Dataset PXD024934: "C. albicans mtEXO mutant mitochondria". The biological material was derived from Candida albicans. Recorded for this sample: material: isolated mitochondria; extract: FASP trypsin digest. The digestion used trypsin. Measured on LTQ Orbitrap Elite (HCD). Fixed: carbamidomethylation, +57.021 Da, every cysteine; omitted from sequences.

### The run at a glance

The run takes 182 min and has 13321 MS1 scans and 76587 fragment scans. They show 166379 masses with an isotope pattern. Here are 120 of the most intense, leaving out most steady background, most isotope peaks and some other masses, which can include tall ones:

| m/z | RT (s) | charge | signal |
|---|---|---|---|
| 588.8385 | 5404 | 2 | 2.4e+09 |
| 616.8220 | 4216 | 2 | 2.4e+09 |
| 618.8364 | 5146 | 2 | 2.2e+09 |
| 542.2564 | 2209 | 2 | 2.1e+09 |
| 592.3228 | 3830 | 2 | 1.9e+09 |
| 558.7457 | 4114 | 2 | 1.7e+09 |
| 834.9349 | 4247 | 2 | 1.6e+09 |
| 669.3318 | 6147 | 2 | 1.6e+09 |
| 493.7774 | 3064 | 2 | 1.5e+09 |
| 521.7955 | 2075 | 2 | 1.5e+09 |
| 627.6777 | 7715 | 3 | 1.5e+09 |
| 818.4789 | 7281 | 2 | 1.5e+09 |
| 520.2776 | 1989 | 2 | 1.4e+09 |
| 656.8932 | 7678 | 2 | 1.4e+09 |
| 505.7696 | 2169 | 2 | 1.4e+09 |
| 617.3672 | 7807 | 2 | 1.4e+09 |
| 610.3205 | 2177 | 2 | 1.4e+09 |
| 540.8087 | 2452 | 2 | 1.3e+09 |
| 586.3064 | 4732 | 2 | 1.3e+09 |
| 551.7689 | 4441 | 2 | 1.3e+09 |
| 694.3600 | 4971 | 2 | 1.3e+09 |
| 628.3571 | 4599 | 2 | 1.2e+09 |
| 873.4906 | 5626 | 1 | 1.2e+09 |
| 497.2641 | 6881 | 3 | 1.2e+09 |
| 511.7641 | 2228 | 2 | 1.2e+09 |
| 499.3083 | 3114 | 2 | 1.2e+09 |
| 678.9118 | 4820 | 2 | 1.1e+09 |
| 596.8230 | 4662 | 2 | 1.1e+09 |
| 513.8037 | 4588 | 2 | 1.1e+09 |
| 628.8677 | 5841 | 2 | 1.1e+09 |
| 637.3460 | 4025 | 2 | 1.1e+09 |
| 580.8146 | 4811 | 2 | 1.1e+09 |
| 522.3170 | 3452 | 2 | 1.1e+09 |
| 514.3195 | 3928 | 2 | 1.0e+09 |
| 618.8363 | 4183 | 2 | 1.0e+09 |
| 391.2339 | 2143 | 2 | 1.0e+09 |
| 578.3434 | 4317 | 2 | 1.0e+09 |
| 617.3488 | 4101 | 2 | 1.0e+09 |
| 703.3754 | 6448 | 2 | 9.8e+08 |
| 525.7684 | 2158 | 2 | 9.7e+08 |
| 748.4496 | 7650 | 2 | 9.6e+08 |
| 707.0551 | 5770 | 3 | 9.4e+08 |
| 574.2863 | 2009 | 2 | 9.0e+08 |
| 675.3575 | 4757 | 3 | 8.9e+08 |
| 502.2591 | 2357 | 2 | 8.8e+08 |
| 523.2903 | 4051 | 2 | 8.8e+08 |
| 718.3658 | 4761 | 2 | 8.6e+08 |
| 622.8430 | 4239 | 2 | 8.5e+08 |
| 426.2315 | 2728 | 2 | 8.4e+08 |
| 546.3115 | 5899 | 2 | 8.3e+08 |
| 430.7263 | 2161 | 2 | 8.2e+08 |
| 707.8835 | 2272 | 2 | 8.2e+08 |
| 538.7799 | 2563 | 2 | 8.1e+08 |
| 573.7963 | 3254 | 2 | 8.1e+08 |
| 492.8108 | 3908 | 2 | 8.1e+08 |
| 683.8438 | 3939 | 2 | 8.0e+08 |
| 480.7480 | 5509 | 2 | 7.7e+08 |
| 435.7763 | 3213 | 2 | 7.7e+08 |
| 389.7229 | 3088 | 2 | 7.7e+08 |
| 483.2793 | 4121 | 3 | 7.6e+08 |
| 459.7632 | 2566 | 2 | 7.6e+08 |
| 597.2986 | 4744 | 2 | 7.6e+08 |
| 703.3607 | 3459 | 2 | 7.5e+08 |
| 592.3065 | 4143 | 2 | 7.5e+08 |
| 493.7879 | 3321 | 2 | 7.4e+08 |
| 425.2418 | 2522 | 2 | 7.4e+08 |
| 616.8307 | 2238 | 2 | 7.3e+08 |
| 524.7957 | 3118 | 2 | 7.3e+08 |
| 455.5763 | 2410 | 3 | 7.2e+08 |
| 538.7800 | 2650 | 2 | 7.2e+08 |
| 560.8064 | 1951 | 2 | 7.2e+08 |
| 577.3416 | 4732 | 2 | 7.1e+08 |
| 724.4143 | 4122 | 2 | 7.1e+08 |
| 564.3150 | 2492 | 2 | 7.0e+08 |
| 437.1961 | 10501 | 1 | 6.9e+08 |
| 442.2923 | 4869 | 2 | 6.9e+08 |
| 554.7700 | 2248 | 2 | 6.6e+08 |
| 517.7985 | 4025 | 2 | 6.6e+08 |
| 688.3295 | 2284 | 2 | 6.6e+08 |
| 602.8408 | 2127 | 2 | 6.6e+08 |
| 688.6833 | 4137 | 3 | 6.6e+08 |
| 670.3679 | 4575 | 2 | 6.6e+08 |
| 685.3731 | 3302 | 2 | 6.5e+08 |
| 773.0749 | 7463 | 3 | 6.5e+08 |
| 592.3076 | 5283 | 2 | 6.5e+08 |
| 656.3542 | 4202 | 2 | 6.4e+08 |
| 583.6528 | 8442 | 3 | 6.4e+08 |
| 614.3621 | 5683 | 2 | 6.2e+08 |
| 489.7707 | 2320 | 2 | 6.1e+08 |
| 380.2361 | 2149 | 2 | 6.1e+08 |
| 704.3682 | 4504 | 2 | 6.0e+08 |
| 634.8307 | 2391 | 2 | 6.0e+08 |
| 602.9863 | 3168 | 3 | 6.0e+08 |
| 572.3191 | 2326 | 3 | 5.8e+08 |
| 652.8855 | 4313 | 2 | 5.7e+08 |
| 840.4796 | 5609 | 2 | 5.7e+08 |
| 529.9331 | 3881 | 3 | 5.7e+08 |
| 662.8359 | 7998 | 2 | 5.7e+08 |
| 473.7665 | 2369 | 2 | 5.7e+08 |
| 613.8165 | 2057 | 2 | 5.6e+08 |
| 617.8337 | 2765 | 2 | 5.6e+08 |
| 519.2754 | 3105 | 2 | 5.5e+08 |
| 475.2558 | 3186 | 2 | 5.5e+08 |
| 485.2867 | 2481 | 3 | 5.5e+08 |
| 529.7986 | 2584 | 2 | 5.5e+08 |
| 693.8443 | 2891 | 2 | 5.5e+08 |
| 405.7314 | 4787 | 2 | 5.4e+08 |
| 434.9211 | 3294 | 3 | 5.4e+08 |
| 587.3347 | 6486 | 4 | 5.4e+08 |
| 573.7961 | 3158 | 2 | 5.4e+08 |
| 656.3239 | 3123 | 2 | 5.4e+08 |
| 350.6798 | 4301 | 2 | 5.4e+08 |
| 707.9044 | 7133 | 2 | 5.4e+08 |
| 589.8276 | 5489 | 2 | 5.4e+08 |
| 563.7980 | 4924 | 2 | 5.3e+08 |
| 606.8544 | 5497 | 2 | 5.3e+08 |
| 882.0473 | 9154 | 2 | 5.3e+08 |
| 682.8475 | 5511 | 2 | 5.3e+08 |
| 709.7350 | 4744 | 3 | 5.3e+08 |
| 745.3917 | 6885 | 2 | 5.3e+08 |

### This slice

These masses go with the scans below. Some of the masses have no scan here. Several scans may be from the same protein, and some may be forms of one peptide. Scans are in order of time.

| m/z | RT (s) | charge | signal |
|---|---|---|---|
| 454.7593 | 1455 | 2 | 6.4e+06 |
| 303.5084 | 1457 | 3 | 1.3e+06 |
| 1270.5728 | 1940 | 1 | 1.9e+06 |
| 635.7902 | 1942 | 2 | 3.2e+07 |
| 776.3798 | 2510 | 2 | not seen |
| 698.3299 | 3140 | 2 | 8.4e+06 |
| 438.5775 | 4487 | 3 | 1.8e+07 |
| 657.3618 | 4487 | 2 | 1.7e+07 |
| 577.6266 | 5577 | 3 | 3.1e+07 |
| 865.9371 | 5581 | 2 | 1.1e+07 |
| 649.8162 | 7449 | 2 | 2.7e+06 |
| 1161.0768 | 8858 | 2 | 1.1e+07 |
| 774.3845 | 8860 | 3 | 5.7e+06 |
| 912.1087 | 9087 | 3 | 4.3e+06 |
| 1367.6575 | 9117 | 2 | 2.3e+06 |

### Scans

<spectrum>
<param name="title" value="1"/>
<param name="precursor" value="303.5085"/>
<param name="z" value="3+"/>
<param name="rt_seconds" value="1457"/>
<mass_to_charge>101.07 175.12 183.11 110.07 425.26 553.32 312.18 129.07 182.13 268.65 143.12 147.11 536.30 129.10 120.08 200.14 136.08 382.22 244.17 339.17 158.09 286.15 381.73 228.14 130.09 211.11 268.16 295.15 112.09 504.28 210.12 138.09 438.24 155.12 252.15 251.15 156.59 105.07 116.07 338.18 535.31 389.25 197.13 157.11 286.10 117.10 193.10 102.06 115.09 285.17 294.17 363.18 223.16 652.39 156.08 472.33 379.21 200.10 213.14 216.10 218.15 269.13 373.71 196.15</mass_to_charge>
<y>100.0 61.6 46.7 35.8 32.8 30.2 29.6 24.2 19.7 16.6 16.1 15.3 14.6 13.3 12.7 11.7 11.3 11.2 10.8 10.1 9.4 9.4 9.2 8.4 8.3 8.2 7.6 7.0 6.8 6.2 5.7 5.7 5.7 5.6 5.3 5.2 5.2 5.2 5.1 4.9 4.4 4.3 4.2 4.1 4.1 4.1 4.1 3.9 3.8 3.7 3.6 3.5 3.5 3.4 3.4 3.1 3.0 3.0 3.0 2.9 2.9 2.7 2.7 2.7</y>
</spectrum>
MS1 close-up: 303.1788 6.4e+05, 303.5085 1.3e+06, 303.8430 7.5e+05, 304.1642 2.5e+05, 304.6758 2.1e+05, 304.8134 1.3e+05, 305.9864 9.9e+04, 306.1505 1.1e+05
Likeliest peptide: GAQVQLHR [confident, 99%]
Source protein: Uncharacterized protein (CAALFM_CR02880WA, Q5A1Z7)
Assignments: a2 101.07 | Imm-H 110.07 | Imm-R-NH3 112.09 | b2 129.07 | y2(2+) 156.59 | y1-H2O 157.11 | y1-NH3 158.09 | y1 175.12 | int. AQ 200.10 | int. QV-CO 200.14 | y3(2+) 213.14 | int. LH-CO 223.16 | int. QV 228.14 | int. LH 251.15 | y4-NH3(2+) 268.65 | y2-H2O 294.17 | y2-NH3 295.15 | y2 312.18 | b4-H2O 338.18 | b4-NH3 339.17 | int. QLH 379.21 | y6-NH3(2+) 382.22 | y3 425.26 | y4-H2O 535.31 | y4-NH3 536.30 | y4 553.32 | y5 652.39

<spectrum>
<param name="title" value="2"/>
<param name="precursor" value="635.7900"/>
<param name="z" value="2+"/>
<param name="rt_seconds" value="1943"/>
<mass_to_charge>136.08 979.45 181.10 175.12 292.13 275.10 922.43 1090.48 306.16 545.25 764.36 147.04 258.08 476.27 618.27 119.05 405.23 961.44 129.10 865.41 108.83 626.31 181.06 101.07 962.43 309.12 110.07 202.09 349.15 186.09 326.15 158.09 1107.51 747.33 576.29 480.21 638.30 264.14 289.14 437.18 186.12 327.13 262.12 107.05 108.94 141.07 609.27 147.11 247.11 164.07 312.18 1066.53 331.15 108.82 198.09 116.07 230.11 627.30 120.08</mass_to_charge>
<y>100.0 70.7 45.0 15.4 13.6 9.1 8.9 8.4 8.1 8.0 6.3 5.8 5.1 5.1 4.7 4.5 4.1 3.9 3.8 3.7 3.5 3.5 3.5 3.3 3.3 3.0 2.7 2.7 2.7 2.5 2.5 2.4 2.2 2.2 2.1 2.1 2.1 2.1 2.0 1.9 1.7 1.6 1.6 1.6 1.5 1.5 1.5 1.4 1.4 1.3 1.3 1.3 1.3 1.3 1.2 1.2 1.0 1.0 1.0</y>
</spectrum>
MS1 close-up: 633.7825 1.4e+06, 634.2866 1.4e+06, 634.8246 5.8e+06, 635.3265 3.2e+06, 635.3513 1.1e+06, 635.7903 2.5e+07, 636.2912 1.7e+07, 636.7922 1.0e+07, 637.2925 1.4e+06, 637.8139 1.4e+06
Likeliest peptide: YQGGTQCAVMR [confident, 99%]
Source protein: Isocitrate lyase (ICL1, Q9P8Q7)
Assignments: Imm-Q 101.07 | Imm-Y 136.08 | y1-NH3 158.09 | y1 175.12 | int. QG 186.09 | int. TQ 230.11 | a2 264.14 | b2-NH3 275.10 | y2-NH3 289.14 | b2 292.13 | y2 306.16 | b3-H2O 331.15 | b3 349.15 | y3 405.23 | y4 476.27 | y10-H2O(2+) 545.25 | y6-NH3 747.33 | y6 764.36 | y7 865.41 | y8 922.43 | y9-H2O 961.44 | y9-NH3 962.43 | y9 979.45 | y10-NH3 1090.48 | y10 1107.51

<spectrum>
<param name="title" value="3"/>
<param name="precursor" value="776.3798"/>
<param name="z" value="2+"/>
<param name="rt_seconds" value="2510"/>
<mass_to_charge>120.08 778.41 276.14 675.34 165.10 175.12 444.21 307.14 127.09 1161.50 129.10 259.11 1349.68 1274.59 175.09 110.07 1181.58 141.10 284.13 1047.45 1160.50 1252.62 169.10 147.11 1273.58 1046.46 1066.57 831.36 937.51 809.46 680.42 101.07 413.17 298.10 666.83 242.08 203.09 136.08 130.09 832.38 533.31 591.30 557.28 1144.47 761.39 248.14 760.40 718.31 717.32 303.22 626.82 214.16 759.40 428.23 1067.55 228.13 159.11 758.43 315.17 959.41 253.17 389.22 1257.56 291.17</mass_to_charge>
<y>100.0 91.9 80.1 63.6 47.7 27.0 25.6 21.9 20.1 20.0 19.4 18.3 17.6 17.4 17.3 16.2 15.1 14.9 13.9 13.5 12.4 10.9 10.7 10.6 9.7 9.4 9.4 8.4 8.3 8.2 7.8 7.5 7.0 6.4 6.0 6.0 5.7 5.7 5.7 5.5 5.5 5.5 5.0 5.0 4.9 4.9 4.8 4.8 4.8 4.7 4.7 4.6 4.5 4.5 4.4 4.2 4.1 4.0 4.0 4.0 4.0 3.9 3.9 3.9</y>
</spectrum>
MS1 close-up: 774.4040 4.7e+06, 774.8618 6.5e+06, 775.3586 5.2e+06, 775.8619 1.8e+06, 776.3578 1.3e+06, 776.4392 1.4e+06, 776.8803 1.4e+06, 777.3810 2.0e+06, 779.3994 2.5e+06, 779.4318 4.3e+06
Likeliest peptide: AMPADEQETYIKR [confident, 99%]
Source protein: Isocitrate lyase (ICL1, Q9P8Q7)
Assignments: Imm-Q 101.07 | Imm-Y 136.08 | a2 175.09 | y1 175.12 | b2 203.09 | int. PAD 284.13 | y2 303.22 | int. PADE 413.17 | y9(2+) 591.30 | y10(2+) 626.82 | y11-NH3(2+) 666.83 | y11(2+) 675.34 | y5 680.42 | y6 809.46 | y7 937.51 | y8 1066.57 | y9 1181.58 | y10 1252.62 | y11 1349.68
Probable co-eluting peptide: FQINSQNCIHCK, 2+, precursor 774.86. Ions: y1 147.11 | b2 276.14 | y2 307.14 | b3 389.22 | y3 444.21 | y5 717.32 | y8 1046.46 | y9 1160.50 | y10 1273.58

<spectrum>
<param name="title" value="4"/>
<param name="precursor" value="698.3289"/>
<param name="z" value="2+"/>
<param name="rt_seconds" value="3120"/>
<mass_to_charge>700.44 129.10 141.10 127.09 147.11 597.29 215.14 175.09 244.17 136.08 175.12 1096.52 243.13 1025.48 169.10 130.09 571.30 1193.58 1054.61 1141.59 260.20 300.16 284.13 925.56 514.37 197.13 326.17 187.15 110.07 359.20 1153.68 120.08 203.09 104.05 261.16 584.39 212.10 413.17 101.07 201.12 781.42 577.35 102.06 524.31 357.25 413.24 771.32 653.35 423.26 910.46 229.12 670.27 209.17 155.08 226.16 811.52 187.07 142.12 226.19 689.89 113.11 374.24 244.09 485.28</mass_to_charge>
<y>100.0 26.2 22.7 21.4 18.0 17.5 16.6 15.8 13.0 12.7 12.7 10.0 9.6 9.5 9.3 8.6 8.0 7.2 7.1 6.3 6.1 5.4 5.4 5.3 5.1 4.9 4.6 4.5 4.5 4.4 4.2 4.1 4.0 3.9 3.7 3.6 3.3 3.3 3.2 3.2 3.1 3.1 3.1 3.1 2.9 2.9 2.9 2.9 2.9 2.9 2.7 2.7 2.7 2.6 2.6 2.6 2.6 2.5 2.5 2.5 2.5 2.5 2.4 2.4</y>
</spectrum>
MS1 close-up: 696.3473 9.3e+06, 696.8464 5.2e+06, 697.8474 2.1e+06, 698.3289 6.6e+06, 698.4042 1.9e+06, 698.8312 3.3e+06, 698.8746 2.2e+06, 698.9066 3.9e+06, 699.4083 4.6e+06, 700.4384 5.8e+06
Compared with scan 3, this peptide measures about 156.10 Da lighter. Shared peaks include scan 3's b2. Moved by the same mass: that scan's y2 to 147.11 (y1 here), y5 to 524.31 (y4 here), y6 to 653.35 (y5 here), y7 to 781.42 (y6 here), y8 to 910.46 (y7 here).
Likeliest peptide: AMPADEQETYIK [confident, 99%]
Source protein: Isocitrate lyase (ICL1, Q9P8Q7)
Assignments: Imm-Q 101.07 | Imm-E 102.06 | Imm-M 104.05 | y1-H2O 129.10 | y1-NH3 130.09 | Imm-Y 136.08 | y1 147.11 | a2 175.09 | b2 203.09 | y2 260.20 | int. PAD 284.13 | int. PADE 413.17 | y3 423.26 | y4 524.31 | y10(2+) 597.29 | y5 653.35 | int. PADEQE 670.27 | y6 781.42 | y7 910.46 | y8 1025.48 | y9 1096.52 | y10 1193.58

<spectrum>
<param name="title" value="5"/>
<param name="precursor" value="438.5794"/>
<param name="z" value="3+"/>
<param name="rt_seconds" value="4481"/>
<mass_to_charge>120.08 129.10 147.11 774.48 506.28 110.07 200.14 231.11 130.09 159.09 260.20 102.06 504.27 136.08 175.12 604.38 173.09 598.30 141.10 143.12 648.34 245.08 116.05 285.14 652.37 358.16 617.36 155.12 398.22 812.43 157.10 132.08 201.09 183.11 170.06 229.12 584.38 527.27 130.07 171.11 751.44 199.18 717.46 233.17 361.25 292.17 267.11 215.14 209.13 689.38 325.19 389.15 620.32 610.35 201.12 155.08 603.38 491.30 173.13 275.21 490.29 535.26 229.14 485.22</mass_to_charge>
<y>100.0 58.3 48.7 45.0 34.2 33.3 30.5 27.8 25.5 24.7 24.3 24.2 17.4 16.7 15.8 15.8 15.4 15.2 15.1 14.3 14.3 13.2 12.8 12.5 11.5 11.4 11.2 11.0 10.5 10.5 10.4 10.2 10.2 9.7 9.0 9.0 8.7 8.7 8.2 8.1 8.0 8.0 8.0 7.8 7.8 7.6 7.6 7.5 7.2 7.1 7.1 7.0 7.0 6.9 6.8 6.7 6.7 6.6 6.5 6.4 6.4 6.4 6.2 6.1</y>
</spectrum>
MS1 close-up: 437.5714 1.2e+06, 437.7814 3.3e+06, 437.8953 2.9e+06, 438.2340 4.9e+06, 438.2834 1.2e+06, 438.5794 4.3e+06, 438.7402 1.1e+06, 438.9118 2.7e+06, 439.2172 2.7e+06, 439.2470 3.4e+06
Likeliest peptide: LFHEAVIDEIK [confident, 99%]
Source protein: Isocitrate lyase (ICL1, Q9P8Q7)
Assignments: Imm-E 102.06 | Imm-H 110.07 | Imm-F 120.08 | y1-H2O 129.10 | y1-NH3 130.09 | y1 147.11 | a2 233.17 | y2 260.20 | int. IDE 358.16 | b3 398.22 | int. FHEA 485.22 | y4 504.27 | b4 527.27 | b5 598.30 | y5 617.36

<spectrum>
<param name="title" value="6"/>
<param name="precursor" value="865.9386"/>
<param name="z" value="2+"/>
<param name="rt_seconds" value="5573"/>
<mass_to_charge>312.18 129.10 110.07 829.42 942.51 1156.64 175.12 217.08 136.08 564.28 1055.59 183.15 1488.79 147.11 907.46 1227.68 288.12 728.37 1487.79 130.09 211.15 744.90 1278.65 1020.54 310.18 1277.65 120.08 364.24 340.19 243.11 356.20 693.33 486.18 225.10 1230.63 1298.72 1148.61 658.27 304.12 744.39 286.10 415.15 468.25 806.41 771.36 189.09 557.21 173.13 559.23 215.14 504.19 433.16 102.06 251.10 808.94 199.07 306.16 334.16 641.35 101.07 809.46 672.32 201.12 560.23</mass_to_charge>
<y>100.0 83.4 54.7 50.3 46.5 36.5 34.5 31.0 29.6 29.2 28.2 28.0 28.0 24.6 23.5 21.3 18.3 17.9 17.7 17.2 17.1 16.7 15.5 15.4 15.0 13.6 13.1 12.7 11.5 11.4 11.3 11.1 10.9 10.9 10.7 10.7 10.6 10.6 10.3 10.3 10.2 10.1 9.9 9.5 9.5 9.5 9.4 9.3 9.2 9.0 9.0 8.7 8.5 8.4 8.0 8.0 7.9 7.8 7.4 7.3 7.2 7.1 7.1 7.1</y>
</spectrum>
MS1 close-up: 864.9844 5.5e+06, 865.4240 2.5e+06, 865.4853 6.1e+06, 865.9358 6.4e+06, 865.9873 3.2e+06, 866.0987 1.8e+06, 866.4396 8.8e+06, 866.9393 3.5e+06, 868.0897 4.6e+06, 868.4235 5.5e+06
Likeliest peptide: TDSEAATLITSTIDHR [confident, 99%]
Source protein: Isocitrate lyase (ICL1, Q9P8Q7)
Assignments: Imm-E 102.06 | Imm-H 110.07 | y1 175.12 | a2 189.09 | b2-H2O 199.07 | int. TL 215.14 | b2 217.08 | b3-H2O 286.10 | int. SEA 288.12 | b3 304.12 | y2 312.18 | b4-H2O 415.15 | b4 433.16 | b5-H2O 486.18 | b5 504.19 | b7-H2O 658.27 | y6 728.37 | b8-H2O 771.36 | y15-H2O(2+) 806.41 | y7 829.42 | y8 942.51 | y9 1055.59 | y10 1156.64 | y11 1227.68 | y12 1298.72

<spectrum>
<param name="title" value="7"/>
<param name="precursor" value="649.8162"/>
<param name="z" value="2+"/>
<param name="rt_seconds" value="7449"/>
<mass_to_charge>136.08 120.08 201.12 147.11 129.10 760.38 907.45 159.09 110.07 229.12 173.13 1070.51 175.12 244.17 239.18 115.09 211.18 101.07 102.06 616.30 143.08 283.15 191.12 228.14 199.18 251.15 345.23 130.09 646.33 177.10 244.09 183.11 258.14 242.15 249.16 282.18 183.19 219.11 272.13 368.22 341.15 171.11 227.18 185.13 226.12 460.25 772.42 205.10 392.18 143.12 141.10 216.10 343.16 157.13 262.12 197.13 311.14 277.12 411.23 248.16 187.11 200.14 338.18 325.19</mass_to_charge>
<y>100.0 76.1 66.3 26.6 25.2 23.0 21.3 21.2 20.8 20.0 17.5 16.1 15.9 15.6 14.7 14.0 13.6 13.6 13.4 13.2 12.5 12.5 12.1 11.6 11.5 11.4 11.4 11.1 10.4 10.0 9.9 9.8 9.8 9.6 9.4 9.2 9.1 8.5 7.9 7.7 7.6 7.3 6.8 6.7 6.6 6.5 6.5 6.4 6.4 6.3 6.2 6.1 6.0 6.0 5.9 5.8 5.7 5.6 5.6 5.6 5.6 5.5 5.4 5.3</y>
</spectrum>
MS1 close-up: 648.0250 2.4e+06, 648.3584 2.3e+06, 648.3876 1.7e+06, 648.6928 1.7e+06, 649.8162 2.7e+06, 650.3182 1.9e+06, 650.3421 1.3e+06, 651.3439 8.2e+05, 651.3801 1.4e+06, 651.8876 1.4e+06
Likeliest peptide: DIYFNWDVAR [confident, 99%]
Source protein: Isocitrate lyase (ICL1, Q9P8Q7)
Assignments: Imm-F 120.08 | Imm-Y 136.08 | int. VA-CO 143.12 | Imm-W 159.09 | int. VA 171.11 | y1 175.12 | a2 201.12 | b2 229.12 | int. FN 262.12 | int. YF-CO 283.15 | int. YF 311.14 | y3 345.23 | b3 392.18 | y4 460.25 | y5 646.33 | y6 760.38 | y7 907.45 | y8 1070.51

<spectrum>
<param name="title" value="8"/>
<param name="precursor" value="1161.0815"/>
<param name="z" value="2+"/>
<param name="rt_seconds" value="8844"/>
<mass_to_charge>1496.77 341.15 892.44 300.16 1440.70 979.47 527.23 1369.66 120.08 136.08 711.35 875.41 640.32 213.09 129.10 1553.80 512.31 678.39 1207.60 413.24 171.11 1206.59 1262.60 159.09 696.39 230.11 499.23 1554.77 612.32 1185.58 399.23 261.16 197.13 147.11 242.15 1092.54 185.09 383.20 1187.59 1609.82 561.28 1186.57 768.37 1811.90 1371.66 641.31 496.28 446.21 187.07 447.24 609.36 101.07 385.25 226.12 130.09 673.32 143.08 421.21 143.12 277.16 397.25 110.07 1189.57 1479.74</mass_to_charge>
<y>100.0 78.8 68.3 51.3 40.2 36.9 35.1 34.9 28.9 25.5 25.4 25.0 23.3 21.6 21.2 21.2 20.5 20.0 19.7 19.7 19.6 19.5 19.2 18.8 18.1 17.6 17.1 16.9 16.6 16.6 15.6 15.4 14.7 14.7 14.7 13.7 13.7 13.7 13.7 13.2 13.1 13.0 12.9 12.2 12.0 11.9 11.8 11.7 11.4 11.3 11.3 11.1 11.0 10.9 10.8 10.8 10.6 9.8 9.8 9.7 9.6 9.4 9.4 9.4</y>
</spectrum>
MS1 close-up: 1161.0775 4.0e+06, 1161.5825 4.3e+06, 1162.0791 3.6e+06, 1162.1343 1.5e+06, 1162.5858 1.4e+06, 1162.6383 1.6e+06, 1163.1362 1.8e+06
Likeliest peptide: AAVPDQWLAYNLSPSFNWNK [confident, 99%]
Source protein: Isocitrate lyase (ICL1, Q9P8Q7)
Assignments: Imm-Q 101.07 | Imm-F 120.08 | y1-H2O 129.10 | y1-NH3 130.09 | Imm-Y 136.08 | b2 143.08 | y1 147.11 | Imm-W 159.09 | b3 242.15 | y2 261.16 | int. PDQ 341.15 | int. AVPD 383.20 | int. PSFN 446.21 | y3 447.24 | int. PDQW 527.23 | y4 561.28 | int. PDQWLA 711.35 | b7 768.37 | y7-NH3 875.41 | y7 892.44 | y8 979.47 | y9 1092.54 | y10-NH3 1189.57 | y10 1206.59 | y10 isotope 1207.60 | y11 1369.66 | y12 1440.70 | y13 1553.80

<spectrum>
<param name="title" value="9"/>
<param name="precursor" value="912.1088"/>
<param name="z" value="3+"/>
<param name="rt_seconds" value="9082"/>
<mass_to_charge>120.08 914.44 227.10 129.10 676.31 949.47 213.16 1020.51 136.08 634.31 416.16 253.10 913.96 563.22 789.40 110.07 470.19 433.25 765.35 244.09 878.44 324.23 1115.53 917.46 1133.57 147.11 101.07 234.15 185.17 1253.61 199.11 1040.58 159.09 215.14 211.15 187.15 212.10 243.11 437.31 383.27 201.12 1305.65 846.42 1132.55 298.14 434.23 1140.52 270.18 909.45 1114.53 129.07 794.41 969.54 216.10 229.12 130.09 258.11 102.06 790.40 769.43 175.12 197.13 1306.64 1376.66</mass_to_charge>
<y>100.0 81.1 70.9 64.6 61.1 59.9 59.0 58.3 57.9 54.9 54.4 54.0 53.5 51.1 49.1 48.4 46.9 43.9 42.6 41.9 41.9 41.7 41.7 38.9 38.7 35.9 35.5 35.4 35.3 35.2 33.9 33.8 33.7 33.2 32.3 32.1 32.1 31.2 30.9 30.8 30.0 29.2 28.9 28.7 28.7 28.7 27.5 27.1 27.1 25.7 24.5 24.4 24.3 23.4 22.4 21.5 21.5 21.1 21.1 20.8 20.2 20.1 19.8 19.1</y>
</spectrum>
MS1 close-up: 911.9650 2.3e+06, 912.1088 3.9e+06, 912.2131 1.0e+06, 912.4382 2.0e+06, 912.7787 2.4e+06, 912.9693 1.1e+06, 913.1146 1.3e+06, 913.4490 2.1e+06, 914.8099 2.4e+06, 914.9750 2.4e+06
Likeliest peptide: DHYFIIGATNPEAGDLAALMAEAESK [confident, 99%]
Source protein: Isocitrate lyase (ICL1, Q9P8Q7)
Assignments: int. GA-CO 101.07 | Imm-E 102.06 | Imm-H 110.07 | Imm-F 120.08 | int. GA 129.07 | y1-H2O 129.10 | y1-NH3 130.09 | Imm-Y 136.08 | y1 147.11 | int. PE-CO 199.11 | int. DL-CO 201.12 | int. NP 212.10 | int. TN 216.10 | int. PE 227.10 | int. DL 229.12 | y2 234.15 | int. AGD 244.09 | b2 253.10 | int. EAG 258.11 | int. PEA 298.14 | b3 416.16 | y4 434.23 | int. PEAGD 470.19 | y6 634.31 | b5 676.31 | y7 765.35 | b6 789.40 | b7 846.42 | y8 878.44 | y18(2+) 909.45 | b8 917.46 | y9 949.47 | y10 1020.51 | b10-H2O 1114.53 | b10-NH3 1115.53 | b10 1132.55 | y13 1305.65

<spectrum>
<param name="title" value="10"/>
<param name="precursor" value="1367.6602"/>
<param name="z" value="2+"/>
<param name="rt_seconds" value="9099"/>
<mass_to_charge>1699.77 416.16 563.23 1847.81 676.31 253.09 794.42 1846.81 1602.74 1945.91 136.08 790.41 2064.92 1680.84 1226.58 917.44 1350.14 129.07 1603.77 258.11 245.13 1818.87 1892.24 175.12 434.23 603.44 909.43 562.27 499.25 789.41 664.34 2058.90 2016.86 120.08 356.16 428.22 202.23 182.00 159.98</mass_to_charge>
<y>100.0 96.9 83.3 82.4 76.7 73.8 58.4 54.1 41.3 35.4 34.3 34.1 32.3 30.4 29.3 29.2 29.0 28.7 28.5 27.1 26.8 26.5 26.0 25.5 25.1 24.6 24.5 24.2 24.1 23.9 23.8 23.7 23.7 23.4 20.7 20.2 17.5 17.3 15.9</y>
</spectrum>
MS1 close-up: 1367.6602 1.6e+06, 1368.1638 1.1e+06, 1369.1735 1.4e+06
The same neutral mass as scan 9, in a different charge state and at about the same time. The peaks in common include scan 9's b2, b3, b5, b8, y4 and y18(2+).
Likeliest peptide: DHYFIIGATNPEAGDLAALMAEAESK [probable, 90%]
Source protein: Isocitrate lyase (ICL1, Q9P8Q7)
Assignments: Imm-F 120.08 | int. GA 129.07 | Imm-Y 136.08 | int. LM 245.13 | b2 253.09 | int. EAG 258.11 | b3 416.16 | y4 434.23 | b4 563.23 | b5 676.31 | y18(2+) 909.43 | b8 917.44 | y16 1602.74 | y17-NH3 1699.77 | y20 1945.91

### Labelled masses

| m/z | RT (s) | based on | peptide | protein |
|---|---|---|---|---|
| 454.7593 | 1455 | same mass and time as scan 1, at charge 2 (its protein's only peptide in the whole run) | GAQVQLHR | Uncharacterized protein (Q5A1Z7) (rests on one peptide) |
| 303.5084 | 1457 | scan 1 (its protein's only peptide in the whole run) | GAQVQLHR | Uncharacterized protein (Q5A1Z7) (rests on one peptide) |
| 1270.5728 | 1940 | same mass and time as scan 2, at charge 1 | YQGGTQCAVMR | ICL1 |
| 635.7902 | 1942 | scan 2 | YQGGTQCAVMR | ICL1 |
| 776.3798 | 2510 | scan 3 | AMPADEQETYIKR | ICL1 |
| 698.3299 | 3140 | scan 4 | AMPADEQETYIK | ICL1 |
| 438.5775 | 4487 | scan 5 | LFHEAVIDEIK | ICL1 |
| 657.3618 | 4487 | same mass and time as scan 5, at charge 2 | LFHEAVIDEIK | ICL1 |
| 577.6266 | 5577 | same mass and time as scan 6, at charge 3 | TDSEAATLITSTIDHR | ICL1 |
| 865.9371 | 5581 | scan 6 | TDSEAATLITSTIDHR | ICL1 |
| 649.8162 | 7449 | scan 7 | DIYFNWDVAR | ICL1 |
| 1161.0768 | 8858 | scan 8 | AAVPDQWLAYNLSPSFNWNK | ICL1 |
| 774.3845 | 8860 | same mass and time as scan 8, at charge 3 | AAVPDQWLAYNLSPSFNWNK | ICL1 |
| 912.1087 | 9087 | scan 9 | DHYFIIGATNPEAGDLAALMAEAESK | ICL1 |
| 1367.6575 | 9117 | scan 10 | DHYFIIGATNPEAGDLAALMAEAESK | ICL1 |

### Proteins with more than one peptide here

- Scans 2, 3, 4, 5, 6, 7, 8, 9 and 10: 8 peptides of Isocitrate lyase (ICL1, Q9P8Q7). These scans cover residues 248-289, 311-321, 361-370, 378-388 and 420-452 of its 550 residues.